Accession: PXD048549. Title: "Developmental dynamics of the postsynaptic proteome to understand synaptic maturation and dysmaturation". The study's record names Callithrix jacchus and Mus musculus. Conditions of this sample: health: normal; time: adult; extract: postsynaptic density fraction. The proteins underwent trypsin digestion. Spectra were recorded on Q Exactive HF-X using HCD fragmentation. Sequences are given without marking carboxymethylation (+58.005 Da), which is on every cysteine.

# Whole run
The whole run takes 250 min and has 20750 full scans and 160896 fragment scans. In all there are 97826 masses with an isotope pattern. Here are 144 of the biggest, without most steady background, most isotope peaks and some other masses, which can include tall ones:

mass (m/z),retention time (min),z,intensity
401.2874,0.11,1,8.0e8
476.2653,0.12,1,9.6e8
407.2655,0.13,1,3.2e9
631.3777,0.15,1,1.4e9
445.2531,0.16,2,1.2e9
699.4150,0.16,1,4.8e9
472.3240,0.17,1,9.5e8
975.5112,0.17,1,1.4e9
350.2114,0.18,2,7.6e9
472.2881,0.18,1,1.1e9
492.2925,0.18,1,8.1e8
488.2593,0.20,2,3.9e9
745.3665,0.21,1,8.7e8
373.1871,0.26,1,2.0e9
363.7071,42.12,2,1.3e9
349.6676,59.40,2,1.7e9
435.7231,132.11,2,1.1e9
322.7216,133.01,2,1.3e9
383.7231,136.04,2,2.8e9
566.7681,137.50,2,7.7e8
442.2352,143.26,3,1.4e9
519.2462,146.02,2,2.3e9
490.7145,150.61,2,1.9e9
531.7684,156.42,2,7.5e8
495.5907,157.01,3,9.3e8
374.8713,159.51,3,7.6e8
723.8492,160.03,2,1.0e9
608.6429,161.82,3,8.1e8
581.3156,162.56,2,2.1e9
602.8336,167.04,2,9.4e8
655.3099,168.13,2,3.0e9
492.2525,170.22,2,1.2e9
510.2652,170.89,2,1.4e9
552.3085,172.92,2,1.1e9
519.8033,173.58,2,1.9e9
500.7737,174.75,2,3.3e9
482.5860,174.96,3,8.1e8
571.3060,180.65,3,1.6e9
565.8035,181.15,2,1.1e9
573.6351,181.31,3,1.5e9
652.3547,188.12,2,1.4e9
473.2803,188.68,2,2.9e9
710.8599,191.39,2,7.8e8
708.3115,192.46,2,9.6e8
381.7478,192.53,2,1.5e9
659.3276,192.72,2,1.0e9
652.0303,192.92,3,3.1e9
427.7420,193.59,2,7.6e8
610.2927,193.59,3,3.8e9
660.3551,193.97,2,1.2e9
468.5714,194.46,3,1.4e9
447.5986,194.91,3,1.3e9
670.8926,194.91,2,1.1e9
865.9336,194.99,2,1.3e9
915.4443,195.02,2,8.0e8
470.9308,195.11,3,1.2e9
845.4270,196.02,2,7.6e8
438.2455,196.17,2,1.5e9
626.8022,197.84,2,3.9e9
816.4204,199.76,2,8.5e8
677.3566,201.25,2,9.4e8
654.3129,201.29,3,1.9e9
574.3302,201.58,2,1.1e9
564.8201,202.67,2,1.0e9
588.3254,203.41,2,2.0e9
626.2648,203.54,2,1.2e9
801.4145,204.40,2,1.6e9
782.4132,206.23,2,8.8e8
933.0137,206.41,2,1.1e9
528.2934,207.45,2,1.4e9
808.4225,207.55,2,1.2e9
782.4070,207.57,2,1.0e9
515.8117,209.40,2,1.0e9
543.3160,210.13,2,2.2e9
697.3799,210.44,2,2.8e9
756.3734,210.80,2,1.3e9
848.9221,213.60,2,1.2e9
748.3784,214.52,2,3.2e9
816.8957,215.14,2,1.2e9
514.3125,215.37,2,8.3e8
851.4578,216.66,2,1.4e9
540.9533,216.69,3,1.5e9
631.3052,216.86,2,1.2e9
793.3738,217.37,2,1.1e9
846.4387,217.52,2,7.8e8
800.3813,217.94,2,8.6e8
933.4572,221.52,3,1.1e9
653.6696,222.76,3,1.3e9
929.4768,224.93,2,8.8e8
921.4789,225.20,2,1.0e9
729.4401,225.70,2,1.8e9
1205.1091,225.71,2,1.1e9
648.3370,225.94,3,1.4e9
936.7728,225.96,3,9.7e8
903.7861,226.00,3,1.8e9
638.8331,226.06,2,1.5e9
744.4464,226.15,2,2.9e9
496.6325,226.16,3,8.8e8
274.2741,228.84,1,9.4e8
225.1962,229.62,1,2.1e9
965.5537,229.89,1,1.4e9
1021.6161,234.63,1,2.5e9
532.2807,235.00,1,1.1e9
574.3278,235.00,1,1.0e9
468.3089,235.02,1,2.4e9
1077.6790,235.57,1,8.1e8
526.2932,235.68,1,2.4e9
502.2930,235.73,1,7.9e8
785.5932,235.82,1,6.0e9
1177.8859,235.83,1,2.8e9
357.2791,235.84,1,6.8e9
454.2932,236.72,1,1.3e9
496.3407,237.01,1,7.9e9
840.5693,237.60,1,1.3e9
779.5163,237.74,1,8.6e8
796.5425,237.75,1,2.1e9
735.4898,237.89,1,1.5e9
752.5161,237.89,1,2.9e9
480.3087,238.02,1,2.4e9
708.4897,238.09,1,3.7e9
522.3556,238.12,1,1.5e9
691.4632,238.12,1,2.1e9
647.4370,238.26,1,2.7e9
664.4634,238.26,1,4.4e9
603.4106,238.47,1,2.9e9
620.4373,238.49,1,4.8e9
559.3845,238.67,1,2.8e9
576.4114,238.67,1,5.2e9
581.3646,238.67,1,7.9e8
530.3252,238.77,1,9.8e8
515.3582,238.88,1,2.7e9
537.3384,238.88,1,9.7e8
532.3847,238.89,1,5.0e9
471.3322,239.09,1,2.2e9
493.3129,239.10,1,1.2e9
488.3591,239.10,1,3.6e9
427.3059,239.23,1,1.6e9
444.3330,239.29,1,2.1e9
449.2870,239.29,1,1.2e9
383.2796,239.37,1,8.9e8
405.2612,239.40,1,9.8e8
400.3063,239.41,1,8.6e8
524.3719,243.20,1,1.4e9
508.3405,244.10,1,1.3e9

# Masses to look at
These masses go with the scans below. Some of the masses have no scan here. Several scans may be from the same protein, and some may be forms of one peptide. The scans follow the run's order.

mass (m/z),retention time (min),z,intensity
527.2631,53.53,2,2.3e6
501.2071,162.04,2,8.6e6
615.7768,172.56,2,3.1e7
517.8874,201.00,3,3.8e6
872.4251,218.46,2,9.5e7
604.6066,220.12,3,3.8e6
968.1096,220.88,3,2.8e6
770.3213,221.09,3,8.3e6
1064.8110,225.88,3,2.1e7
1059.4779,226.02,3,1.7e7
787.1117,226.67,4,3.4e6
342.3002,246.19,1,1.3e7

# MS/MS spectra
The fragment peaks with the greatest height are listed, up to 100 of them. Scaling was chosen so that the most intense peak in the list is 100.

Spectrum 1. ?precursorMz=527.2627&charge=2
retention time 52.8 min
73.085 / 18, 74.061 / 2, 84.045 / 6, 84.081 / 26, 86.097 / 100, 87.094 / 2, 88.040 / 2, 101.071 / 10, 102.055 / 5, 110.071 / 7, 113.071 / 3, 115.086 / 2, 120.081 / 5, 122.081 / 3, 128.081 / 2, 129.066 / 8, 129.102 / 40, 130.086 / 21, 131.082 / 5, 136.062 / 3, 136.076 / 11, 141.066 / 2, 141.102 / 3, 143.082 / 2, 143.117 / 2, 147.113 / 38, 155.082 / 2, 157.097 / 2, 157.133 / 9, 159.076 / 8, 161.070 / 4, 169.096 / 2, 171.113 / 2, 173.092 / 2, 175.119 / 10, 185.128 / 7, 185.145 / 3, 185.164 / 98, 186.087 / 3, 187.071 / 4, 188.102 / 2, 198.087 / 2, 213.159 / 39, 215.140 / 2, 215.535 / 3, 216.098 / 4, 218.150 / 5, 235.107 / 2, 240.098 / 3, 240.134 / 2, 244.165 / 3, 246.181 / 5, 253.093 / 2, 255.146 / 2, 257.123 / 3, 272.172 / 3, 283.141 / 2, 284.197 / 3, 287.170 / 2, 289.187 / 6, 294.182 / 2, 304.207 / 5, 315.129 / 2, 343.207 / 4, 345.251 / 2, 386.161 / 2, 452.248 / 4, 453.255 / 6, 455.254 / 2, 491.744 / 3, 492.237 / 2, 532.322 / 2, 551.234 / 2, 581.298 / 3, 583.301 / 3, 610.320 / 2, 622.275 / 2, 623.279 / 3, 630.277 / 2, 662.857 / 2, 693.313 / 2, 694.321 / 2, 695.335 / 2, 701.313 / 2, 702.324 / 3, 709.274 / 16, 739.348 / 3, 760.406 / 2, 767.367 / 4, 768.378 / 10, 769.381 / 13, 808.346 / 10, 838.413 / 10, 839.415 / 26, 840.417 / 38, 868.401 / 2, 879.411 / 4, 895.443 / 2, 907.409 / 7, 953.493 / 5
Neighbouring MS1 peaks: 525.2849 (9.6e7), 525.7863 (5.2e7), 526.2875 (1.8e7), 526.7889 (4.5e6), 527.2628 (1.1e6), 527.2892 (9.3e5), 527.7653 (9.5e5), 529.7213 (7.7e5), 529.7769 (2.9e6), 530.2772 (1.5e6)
Ions assigned: 84.045 immonium E-H2O, 84.081 immonium K-NH3, 102.055 immonium E, 129.102 y1-H2O, 130.086 y1-NH3, 131.082 a2, 141.066 b2-H2O, 147.113 y1, 159.076 b2, 188.102 a3, 198.087 b3-H2O, 216.098 b3, 246.181 y2, 345.251 y3, 491.744 y10 2+, 610.320 y6, 709.274 b8, 739.348 y7, 808.346 b9, 838.413 y8, 879.411 a10, 895.443 y9, 907.409 b10
Suggested sequence: ASGVEGADVVK + a sodium ion in place of a proton (+21.982 Da) (site open)
Probability correct: 0.90

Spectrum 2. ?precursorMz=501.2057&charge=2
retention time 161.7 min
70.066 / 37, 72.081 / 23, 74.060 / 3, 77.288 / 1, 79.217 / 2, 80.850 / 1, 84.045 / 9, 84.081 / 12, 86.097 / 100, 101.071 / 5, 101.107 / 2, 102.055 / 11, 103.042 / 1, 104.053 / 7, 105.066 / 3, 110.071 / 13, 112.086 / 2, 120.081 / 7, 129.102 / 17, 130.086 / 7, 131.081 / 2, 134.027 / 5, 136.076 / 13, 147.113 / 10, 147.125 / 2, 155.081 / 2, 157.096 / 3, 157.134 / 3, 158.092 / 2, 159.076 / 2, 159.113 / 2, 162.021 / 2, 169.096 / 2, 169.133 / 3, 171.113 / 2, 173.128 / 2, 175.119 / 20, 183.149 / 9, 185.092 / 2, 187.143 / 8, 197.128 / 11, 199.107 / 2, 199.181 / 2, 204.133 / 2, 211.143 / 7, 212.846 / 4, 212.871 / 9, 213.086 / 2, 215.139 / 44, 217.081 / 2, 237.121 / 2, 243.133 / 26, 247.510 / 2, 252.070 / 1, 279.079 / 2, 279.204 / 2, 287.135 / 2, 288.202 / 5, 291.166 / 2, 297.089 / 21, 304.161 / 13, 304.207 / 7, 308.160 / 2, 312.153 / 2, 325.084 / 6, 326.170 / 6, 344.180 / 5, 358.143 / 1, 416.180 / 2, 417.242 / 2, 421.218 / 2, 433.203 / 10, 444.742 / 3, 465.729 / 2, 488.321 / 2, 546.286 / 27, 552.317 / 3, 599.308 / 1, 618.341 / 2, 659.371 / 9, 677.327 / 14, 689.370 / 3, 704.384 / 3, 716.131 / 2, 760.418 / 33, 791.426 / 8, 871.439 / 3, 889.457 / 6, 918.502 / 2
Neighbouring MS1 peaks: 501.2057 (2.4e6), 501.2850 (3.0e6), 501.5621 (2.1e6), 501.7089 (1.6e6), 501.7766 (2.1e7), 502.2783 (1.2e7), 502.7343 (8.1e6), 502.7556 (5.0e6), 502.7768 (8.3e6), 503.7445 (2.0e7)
Ions assigned: 84.045 immonium E-H2O, 86.097 immonium L/I, 102.055 immonium E, 104.053 immonium M, 112.086 immonium R-NH3, 134.027 a1, 136.076 immonium Y, 158.092 y1-NH3, 175.119 y1, 288.202 y2, 297.089 a2, 325.084 b2, 417.242 y3, 546.286 y4, 677.327 y5
Suggested sequence: CYMEELR
Probability correct: 0.80

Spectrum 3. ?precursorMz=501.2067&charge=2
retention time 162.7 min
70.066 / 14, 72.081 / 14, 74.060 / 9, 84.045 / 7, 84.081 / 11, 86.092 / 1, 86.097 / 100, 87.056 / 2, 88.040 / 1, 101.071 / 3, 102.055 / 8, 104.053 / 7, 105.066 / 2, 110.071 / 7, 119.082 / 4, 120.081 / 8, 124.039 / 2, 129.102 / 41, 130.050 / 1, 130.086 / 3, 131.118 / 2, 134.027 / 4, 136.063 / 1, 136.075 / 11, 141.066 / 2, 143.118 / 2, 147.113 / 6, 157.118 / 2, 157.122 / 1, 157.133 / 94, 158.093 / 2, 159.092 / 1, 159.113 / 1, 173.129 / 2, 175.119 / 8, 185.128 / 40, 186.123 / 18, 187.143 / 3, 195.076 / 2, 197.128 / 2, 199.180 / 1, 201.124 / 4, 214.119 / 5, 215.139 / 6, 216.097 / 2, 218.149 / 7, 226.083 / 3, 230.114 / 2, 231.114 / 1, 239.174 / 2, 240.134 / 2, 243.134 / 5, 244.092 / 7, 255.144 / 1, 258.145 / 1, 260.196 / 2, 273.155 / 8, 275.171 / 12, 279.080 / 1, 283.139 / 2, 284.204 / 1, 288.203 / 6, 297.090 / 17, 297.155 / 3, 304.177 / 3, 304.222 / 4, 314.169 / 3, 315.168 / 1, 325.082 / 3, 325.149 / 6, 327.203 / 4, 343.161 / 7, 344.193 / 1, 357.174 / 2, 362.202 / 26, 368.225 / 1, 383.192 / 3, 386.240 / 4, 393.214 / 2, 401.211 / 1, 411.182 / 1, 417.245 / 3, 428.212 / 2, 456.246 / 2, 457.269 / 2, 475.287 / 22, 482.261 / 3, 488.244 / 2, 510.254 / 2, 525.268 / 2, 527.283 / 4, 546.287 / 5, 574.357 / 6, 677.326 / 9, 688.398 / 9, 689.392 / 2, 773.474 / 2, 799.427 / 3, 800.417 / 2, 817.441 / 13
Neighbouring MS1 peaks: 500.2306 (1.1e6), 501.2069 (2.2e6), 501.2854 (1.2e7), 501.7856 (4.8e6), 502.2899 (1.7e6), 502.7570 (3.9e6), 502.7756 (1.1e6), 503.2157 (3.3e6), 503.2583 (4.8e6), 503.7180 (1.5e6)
Ions assigned: 84.045 immonium E-H2O, 86.097 immonium L/I, 102.055 immonium E, 104.053 immonium M, 134.027 a1, 136.075 immonium Y, 158.093 y1-NH3, 175.119 y1, 288.203 y2, 297.090 a2, 325.082 b2, 417.245 y3, 546.287 y4, 677.326 y5
Suggested sequence: CYMEELR
Probability correct: 0.60

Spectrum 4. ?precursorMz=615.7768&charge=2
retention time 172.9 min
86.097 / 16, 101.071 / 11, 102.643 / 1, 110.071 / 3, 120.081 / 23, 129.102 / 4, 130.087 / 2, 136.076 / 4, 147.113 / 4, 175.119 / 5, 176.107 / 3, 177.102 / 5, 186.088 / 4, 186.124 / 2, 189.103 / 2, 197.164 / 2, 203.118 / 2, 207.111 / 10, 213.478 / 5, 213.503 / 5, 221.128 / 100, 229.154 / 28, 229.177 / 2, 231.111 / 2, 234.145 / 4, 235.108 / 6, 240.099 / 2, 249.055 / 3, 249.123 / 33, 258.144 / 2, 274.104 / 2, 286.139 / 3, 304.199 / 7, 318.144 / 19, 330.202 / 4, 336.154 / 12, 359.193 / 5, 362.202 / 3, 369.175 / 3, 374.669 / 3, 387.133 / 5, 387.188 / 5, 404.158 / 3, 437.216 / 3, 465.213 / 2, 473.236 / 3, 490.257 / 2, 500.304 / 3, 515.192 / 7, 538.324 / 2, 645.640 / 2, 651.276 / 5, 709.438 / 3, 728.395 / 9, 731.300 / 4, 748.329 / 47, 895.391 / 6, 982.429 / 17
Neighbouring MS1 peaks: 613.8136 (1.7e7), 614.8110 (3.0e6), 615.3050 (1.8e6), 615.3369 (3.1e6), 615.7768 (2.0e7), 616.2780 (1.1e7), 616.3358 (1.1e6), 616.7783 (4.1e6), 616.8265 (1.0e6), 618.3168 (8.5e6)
Ions assigned: 101.071 immonium Q, 120.081 immonium F, 129.102 y1-H2O, 130.087 y1-NH3, 147.113 y1, 207.111 internal FS-CO, 221.128 a2, 231.111 b2-H2O, 234.145 y2, 235.108 internal FS, 249.123 b2, 318.144 b3-H2O, 336.154 b3, 362.202 y3, 374.669 y6 2+, 387.133 internal PCQ, 465.213 b4-H2O, 473.236 y4-NH3, 490.257 y4, 515.192 internal PCQQ, 651.276 y5, 731.300 y6-NH3, 748.329 y6, 895.391 y7, 982.429 y8
Suggested sequence: TFSFPCQQSK
Probability correct: 0.99

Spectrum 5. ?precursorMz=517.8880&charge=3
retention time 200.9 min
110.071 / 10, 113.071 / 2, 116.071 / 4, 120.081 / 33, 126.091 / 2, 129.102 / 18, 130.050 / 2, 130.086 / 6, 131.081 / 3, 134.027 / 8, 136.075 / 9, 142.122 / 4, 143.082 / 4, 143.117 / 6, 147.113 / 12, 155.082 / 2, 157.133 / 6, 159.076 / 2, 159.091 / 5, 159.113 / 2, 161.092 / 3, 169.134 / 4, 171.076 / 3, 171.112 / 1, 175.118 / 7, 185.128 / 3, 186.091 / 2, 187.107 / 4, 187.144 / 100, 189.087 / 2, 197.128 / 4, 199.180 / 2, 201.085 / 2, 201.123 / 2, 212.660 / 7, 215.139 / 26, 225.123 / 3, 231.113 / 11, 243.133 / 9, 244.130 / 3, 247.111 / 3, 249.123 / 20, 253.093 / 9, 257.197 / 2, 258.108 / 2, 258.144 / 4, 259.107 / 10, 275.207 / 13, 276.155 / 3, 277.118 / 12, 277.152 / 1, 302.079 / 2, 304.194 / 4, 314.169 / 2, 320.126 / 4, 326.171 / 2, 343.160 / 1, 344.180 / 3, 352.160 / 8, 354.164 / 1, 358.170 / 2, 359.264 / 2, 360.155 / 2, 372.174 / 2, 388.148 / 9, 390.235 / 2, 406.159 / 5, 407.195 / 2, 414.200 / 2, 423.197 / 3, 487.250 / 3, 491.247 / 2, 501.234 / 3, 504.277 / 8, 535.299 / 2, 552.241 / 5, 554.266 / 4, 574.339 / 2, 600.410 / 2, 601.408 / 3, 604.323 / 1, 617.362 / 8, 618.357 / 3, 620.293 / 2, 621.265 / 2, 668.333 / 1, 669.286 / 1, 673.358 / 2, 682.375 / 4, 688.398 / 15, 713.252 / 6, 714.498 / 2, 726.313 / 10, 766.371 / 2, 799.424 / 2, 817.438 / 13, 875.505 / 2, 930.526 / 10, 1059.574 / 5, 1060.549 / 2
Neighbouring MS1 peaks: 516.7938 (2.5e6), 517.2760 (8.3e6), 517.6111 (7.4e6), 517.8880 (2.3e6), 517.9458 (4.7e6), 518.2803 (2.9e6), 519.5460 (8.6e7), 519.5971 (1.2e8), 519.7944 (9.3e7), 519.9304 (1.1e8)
Ions assigned: 110.071 immonium H, 120.081 immonium F, 129.102 y1-H2O, 130.086 y1-NH3, 147.113 y1, 253.093 b2, 258.144 y2-H2O, 276.155 y2, 352.160 b3, 407.195 y3, 423.197 b4, 552.241 b5, 554.266 y4, 669.286 y5, 713.252 b6, 726.313 y6
Suggested sequence: DHVAECLGDFMEK
Probability correct: 0.99

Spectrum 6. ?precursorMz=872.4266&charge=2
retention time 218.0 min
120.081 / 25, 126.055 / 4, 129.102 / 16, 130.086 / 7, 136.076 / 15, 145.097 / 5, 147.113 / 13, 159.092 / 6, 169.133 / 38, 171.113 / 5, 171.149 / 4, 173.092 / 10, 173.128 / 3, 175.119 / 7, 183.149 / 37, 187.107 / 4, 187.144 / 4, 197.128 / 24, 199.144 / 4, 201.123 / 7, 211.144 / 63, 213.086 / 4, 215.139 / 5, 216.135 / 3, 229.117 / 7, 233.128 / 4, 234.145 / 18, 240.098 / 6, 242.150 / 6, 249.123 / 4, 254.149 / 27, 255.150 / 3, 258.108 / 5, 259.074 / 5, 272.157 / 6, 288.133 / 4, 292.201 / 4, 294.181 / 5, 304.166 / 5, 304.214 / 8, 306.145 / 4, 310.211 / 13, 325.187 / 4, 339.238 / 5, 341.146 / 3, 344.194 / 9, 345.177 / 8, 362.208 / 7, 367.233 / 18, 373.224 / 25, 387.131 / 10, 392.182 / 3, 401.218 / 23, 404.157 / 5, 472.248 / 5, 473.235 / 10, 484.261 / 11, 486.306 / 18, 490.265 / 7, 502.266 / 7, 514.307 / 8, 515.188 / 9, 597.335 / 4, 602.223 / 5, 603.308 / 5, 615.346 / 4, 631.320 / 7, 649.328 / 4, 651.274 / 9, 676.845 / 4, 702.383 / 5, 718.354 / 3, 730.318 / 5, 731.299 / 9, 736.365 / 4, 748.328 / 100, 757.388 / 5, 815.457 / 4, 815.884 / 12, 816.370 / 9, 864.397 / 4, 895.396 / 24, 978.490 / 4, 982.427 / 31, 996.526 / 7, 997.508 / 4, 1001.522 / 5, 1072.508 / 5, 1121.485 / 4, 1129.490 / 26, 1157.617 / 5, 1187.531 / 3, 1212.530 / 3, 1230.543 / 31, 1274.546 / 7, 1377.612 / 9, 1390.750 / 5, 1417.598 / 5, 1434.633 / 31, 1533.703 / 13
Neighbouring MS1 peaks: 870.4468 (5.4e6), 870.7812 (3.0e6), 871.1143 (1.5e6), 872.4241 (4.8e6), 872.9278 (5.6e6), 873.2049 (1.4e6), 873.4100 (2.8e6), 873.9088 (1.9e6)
Compared with scan 4, the neutral mass is about 513.30 Da heavier. Shared peaks include scan 4's y1, y2, y3, y4, y5, y6, y7 and y8.
Ions assigned: 120.081 immonium F, 129.102 y1-H2O, 130.086 y1-NH3, 147.113 y1, 169.133 internal PV-CO, 183.149 a2, 197.128 internal PV, 211.144 b2, 216.135 y2-H2O, 234.145 y2, 249.123 internal FT, 254.149 internal PVG, 259.074 internal PC, 288.133 internal GFT-H2O, 292.201 b3-H2O, 304.166 internal VGF, 306.145 internal GFT, 310.211 b3, 339.238 a4, 344.194 y3-H2O, 345.177 y3-NH3, 362.208 y3, 367.233 b4, 387.131 internal PCQ, 401.218 internal PVGF, 472.248 y4-H2O, 473.235 y4-NH3, 486.306 a5, 490.265 y4, 502.266 internal PVGFT, 514.307 b5, 515.188 internal PCQQ, 597.335 b6-H2O, 602.223 internal PCQQS, 615.346 b6, 651.274 y5, 730.318 y6-H2O, 731.299 y6-NH3, 748.328 y6, 815.884 y14 2+, 895.396 y7, 982.427 y8, 996.526 b9, 1129.490 y9, 1212.530 y10-H2O, 1230.543 y10, 1377.612 y11, 1417.598 y12-NH3, 1434.633 y12, 1533.703 y13
Suggested sequence: LPVGFTFSFPCQQSK
Probability correct: 0.99

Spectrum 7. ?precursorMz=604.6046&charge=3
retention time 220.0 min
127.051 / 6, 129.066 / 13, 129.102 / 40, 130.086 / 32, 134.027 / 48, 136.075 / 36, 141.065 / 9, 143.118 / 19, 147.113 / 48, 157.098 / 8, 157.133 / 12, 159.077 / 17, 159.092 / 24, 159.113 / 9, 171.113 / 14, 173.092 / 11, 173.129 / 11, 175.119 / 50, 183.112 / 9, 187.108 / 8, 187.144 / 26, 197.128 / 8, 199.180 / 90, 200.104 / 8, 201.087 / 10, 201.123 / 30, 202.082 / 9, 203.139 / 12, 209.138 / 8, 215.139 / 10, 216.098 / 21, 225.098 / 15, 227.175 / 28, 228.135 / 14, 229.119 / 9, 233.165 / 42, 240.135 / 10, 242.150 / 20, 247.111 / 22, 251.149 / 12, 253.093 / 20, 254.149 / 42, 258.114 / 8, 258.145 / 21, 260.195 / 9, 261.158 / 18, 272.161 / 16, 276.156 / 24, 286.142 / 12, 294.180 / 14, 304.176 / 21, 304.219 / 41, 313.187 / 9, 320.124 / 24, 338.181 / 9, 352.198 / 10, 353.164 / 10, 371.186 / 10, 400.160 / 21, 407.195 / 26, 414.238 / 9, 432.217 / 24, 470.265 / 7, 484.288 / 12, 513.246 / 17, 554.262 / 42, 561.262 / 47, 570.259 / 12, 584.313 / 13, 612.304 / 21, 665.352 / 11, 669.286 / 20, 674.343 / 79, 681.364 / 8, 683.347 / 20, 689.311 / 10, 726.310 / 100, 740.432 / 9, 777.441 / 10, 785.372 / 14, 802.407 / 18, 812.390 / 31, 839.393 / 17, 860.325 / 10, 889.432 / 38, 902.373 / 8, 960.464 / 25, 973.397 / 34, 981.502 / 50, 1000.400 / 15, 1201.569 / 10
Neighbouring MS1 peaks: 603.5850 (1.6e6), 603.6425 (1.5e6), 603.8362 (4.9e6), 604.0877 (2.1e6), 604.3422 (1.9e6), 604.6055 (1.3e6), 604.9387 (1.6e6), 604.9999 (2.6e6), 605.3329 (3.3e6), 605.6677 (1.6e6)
Against scan 5, this peptide measures about 260.15 Da heavier. Recurring here: scan 5's y1, y2, y3, y4, y5 and y6. Moved by the same mass: scan 5's b2 to 513.246 (b4 here), b3 to 612.304 (b5 here), b4 to 683.347 (b6 here), b5 to 812.390 (b7 here), b6 to 973.397 (b8 here).
Ions assigned: 129.102 y1-H2O, 130.086 y1-NH3, 147.113 y1, 233.165 a2, 258.145 y2-H2O, 261.158 b2, 276.156 y2, 320.124 internal GDF, 400.160 internal FDH, 407.195 y3, 513.246 b4, 554.262 y4, 584.313 a5, 612.304 b5, 669.286 y5, 683.347 b6, 726.310 y6, 812.390 b7, 839.393 y7, 973.397 b8, 1000.400 y8
Suggested sequence: LFDHVAECLGDFMEK
Probability correct: 0.99

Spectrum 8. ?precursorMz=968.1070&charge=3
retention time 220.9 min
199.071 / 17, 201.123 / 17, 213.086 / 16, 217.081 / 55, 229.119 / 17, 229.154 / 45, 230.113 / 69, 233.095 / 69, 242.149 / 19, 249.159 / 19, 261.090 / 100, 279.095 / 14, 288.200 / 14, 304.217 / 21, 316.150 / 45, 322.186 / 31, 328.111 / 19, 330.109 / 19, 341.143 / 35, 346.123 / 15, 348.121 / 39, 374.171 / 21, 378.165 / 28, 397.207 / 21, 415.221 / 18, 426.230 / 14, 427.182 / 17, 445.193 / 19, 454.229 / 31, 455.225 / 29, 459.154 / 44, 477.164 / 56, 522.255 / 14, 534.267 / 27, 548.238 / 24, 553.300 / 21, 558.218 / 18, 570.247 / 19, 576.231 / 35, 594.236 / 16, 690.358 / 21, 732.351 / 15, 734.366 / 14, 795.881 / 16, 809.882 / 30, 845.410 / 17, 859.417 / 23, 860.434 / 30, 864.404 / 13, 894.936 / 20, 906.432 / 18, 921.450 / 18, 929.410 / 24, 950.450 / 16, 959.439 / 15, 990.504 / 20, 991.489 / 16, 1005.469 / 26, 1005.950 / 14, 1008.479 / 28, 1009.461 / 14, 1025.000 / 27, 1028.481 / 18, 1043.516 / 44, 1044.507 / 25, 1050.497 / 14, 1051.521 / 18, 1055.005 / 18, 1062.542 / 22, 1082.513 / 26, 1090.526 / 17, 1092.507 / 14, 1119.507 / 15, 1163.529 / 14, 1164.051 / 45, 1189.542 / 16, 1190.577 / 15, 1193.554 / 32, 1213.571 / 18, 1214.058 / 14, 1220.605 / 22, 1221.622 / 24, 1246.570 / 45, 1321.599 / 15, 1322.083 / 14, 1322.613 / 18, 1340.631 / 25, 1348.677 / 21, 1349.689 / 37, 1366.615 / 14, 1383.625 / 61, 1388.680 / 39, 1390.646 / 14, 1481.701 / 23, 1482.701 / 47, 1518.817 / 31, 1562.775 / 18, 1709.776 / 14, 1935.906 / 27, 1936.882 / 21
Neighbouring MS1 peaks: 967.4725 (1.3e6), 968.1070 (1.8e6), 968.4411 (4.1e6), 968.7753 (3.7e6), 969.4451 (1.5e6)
Ions assigned: 233.095 a2, 261.090 b2, 316.150 internal SEV, 328.111 internal ESE-H2O, 330.109 b3-H2O, 341.143 internal PEN, 346.123 internal ESE, 348.121 b3, 378.165 internal VYD, 445.193 internal ESEV, 454.229 internal IPEN, 455.225 y4, 459.154 b4-H2O, 477.164 b4, 548.238 a5, 553.300 internal PENIV, 558.218 b5-H2O, 570.247 y5, 576.231 b5, 690.358 internal PENIVH, 929.410 b17 2+, 1025.000 y19 2+, 1028.481 y9-NH3, 1082.513 y20 2+, 1164.051 y21 2+, 1189.542 y11, 1213.571 y22 2+, 1246.570 y12, 1321.599 y24 2+, 1366.615 y13-NH3, 1383.625 y13, 1482.701 y14, 1935.906 y18
Suggested sequence: MESEVYDIPENIVHGSGSQLFDHVAE
Probability correct: 0.99

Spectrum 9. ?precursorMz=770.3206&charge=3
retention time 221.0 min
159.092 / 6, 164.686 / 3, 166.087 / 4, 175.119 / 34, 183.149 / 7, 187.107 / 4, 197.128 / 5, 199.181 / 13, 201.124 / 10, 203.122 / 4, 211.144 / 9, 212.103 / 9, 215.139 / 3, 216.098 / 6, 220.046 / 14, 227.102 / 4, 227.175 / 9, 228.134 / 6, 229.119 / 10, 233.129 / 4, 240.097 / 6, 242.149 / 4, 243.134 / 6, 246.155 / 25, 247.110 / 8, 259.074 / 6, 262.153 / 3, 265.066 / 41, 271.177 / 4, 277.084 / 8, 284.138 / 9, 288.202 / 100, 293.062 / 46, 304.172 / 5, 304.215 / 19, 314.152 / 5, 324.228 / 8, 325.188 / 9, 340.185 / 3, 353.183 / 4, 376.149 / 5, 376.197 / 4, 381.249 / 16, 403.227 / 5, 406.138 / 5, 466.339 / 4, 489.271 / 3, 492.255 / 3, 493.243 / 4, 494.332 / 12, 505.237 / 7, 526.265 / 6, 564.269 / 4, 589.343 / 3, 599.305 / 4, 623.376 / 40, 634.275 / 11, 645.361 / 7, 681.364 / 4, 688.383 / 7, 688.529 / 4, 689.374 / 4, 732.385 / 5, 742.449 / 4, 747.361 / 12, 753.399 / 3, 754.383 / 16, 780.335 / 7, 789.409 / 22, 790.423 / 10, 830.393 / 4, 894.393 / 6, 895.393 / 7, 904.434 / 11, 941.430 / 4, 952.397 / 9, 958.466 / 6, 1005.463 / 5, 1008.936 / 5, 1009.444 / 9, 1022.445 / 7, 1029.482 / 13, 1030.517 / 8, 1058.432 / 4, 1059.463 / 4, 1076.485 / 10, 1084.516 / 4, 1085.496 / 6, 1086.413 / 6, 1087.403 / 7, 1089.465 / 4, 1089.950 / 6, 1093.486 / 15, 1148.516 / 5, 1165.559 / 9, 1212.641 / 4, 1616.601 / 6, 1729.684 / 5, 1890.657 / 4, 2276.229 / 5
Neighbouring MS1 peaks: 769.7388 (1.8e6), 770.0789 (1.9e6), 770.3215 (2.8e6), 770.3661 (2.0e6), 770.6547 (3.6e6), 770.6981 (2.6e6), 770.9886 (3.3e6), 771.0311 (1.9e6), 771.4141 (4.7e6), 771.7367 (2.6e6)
Ions assigned: 159.092 immonium W, 175.119 y1, 265.066 a2, 271.177 y2-NH3, 288.202 y2, 293.062 b2, 403.227 y3, 645.361 y5, 732.385 y6, 789.409 y7, 895.393 y16 2+, 904.434 y8, 952.397 y17 2+, 1008.936 y18 2+, 1009.444 y18 2+ isotope, 1059.463 y10-NH3, 1076.485 y10, 1086.413 b9, 1089.465 y19 2+
Suggested sequence: MCINTEWGAFGDDGSLEDIR plus a sodium ion in place of a proton (+21.982 Da), site not determined
Probability correct: 0.90

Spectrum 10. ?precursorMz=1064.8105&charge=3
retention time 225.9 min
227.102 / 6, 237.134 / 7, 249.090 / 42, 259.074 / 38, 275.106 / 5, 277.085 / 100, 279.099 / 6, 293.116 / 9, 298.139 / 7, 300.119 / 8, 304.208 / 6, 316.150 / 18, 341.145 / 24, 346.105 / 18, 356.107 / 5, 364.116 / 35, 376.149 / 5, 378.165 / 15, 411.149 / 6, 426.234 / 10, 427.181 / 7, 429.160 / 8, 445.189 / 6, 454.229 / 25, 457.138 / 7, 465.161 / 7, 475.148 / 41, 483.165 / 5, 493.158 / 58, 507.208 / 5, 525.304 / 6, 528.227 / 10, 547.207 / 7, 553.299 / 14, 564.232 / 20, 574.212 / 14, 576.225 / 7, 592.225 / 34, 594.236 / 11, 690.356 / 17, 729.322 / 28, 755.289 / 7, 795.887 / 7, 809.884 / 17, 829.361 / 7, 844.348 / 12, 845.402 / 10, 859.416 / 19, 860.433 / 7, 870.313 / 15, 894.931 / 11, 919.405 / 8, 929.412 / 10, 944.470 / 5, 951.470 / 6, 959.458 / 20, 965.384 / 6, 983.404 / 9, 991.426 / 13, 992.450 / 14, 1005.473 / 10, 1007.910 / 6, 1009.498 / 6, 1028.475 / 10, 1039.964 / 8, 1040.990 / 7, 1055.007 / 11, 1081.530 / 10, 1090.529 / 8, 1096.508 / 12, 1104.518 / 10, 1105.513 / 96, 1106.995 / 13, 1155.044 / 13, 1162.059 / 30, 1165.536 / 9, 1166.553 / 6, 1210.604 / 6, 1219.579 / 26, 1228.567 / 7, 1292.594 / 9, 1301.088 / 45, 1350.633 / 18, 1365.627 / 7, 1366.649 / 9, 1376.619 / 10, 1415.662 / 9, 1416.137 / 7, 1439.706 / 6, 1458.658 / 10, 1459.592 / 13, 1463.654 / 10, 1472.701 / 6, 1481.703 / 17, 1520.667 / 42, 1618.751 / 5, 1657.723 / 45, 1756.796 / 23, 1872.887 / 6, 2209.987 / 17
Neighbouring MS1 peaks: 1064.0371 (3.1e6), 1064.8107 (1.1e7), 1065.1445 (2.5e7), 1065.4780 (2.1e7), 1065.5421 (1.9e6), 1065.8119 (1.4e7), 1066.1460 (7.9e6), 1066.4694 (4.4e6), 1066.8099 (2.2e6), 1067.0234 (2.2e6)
Ions assigned: 227.102 internal PE, 237.134 internal VH, 249.090 a2, 259.074 b2-H2O, 275.106 y2-H2O, 277.085 b2, 279.099 internal YD, 293.116 y2, 298.139 internal SEV-H2O, 300.119 b3-CH4SO, 316.150 internal SEV, 341.145 internal PEN, 346.105 b3-H2O, 364.116 b3, 378.165 internal VYD, 429.160 b4-CH4SO, 445.189 internal ESEV, 454.229 internal IPEN, 465.161 a4, 475.148 b4-H2O, 493.158 b4, 507.208 internal EVYD, 528.227 b5-CH4SO, 553.299 internal PENIV, 564.232 a5, 574.212 b5-H2O, 592.225 b5, 690.356 internal PENIVH, 729.322 y6, 755.289 b6, 829.361 y15 2+, 844.348 y7, 870.313 b7, 919.405 b8-CH4SO, 965.384 b8-H2O, 983.404 b8, 991.426 y8, 992.450 y18 2+, 1096.508 y20-H2O 2+, 1104.518 y9, 1105.513 y20 2+, 1162.059 y21 2+, 1219.579 y22 2+, 1292.594 b23-NH3 2+, 1301.088 b23 2+, 1350.633 b24 2+, 1376.619 y12, 1458.658 y26 2+, 1463.654 y13, 1520.667 y14, 1657.723 y15, 1756.796 y16, 2209.987 y20
Suggested sequence: M[+15.9949]ESEVYDIPENIVHGSGSQLFDHVAECL
Probability correct: 0.99

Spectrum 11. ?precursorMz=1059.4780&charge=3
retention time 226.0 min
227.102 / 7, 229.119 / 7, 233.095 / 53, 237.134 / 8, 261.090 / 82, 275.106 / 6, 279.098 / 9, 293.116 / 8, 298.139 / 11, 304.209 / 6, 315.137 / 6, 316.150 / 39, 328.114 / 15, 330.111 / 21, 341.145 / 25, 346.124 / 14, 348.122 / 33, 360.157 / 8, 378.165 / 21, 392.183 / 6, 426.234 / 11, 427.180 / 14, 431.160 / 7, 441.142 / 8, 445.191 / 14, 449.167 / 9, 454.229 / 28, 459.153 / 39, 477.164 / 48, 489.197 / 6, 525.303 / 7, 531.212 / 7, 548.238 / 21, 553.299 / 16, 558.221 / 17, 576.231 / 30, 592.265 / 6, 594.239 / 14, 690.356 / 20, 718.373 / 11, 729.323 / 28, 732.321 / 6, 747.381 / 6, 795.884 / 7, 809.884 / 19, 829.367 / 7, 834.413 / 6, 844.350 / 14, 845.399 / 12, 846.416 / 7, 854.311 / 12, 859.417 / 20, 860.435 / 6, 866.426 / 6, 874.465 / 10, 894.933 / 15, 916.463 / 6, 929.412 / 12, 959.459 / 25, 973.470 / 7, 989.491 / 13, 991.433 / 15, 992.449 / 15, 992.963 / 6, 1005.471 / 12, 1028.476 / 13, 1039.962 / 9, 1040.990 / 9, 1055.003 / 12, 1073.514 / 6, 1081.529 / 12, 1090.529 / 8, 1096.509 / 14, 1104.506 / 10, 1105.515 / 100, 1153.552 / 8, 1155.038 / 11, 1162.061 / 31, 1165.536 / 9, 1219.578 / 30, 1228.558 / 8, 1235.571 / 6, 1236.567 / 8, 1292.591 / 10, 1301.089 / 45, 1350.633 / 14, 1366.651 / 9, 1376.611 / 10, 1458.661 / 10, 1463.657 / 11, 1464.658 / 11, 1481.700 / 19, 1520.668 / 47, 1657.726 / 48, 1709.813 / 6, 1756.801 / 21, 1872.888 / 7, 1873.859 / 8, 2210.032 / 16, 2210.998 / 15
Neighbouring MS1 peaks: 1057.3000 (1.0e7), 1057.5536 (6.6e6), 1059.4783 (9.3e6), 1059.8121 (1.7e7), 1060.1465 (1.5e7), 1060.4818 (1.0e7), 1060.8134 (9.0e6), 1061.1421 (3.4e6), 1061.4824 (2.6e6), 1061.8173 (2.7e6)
Compared with scan 10, the neutral mass is about 16.00 Da lighter. Shared peaks include that scan's y15 2+, y16, y18 2+, y20, y20 2+, y21 2+, y22 2+ and y26 2+. Moved by the same mass: that scan's b2 to 261.090, b3 to 348.122, b4 to 477.164, b5 to 576.231, b7 to 854.311.
Ions assigned: 227.102 internal PE, 229.119 internal EV, 233.095 a2, 237.134 internal VH, 261.090 b2, 275.106 y2-H2O, 279.098 internal YD, 293.116 y2, 298.139 internal SEV-H2O, 316.150 internal SEV, 328.114 internal ESE-H2O, 330.111 b3-H2O, 341.145 internal PEN, 346.124 internal ESE, 348.122 b3, 378.165 internal VYD, 392.183 internal EVY, 445.191 internal ESEV, 449.167 a4, 454.229 internal IPEN, 459.153 b4-H2O, 477.164 b4, 548.238 a5, 553.299 internal PENIV, 558.221 b5-H2O, 576.231 b5, 592.265 y5, 690.356 internal PENIVH, 729.323 y6, 732.321 y13 2+, 829.367 y15 2+, 844.350 y7, 854.311 b7, 929.412 b17 2+, 991.433 y8, 992.449 y18 2+, 1096.509 y20-H2O 2+, 1104.506 y9, 1105.515 y20 2+, 1153.552 y21-NH3 2+, 1162.061 y21 2+, 1219.578 y22 2+, 1292.591 y23-NH3 2+, 1301.089 y23 2+, 1350.633 y24 2+, 1376.611 y12, 1458.661 y26 2+, 1463.657 y13, 1464.658 y13 isotope, 1520.668 y14, 1657.726 y15, 1756.801 y16, 2210.032 y20
Suggested sequence: MESEVYDIPENIVHGSGSQLFDHVAECL
Probability correct: 0.99

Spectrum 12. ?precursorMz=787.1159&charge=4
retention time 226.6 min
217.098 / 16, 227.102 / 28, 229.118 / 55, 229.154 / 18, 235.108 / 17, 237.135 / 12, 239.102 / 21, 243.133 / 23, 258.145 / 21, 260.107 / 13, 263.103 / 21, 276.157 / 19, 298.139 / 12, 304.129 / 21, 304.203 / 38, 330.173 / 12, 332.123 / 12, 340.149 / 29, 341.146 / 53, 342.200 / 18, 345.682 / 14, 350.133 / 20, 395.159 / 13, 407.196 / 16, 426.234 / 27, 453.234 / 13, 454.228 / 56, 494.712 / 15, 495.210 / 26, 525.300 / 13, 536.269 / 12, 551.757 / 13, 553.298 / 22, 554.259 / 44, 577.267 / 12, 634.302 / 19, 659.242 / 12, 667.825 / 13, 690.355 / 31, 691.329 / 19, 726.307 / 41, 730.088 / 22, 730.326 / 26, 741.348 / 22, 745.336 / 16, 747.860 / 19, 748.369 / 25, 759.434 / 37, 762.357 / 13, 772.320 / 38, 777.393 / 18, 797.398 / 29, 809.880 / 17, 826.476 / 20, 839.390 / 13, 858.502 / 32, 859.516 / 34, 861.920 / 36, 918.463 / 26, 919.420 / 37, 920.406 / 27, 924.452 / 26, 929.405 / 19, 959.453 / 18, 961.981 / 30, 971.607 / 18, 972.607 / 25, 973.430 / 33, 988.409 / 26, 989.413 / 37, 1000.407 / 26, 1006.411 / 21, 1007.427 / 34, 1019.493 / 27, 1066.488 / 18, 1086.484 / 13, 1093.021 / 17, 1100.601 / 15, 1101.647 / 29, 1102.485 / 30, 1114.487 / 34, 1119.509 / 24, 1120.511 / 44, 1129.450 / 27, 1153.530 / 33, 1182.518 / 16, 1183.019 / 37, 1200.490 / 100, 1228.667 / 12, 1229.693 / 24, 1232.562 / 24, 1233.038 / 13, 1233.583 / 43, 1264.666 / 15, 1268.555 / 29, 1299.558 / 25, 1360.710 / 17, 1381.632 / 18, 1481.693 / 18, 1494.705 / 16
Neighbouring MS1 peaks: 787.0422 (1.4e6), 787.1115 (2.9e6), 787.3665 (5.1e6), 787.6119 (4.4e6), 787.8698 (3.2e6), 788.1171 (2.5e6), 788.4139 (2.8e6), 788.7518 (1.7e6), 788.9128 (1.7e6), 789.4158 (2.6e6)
Compared with scan 7, this peptide measures about 1333.64 Da heavier. Shared peaks include scan 7's y2, y3, y4, y6, y7 and y8.
Ions assigned: 229.118 b2, 258.145 y2-H2O, 276.157 y2, 341.146 internal PEN, 407.196 y3, 454.228 internal IPEN, 551.757 b11-NH3 2+, 553.298 internal PENIV, 554.259 y4, 667.825 b13 2+, 690.355 internal PENIVH, 726.307 y6, 730.088 y26 4+, 839.390 y7, 918.463 b8, 1000.407 y8, 1114.487 y20 2+, 1129.450 y9, 1183.019 y21 2+, 1200.490 y10, 1232.562 y22 2+, 1299.558 y11
Suggested sequence: DIPENIVHGSGSQLFDHVAECLGDFMEK
Probability correct: 0.99

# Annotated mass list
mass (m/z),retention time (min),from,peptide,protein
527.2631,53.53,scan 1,"ASGVEGADVVK and a sodium ion in place of a proton (+21.982 Da), position not fixed by the fragments",HK1
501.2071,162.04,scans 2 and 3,CYMEELR (uncertain),"HK1 (or a close relative), if the peptide is right"
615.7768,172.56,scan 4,TFSFPCQQSK,HK1
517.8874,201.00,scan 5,DHVAECLGDFMEK,HK1
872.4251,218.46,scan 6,LPVGFTFSFPCQQSK,HK1
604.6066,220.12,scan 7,LFDHVAECLGDFMEK,HK1
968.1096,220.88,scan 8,MESEVYDIPENIVHGSGSQLFDHVAE,HK1
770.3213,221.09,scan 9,"MCINTEWGAFGDDGSLEDIR plus a sodium ion in place of a proton (+21.982 Da), site not determined",HK1
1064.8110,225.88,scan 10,M[+15.9949]ESEVYDIPENIVHGSGSQLFDHVAECL,HK1
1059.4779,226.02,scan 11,MESEVYDIPENIVHGSGSQLFDHVAECL,HK1
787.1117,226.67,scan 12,DIPENIVHGSGSQLFDHVAECLGDFMEK,HK1
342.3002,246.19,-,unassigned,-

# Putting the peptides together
- Scans 1, 4, 5, 6, 7, 8, 9, 10, 11 and 12: 9 peptides of hexokinase (HK1, F6WZV7). These scans cover residues 107-140, 148-162, 177-187 and 255-274 of its 917 residues. Scans 2 and 3 may belong here too.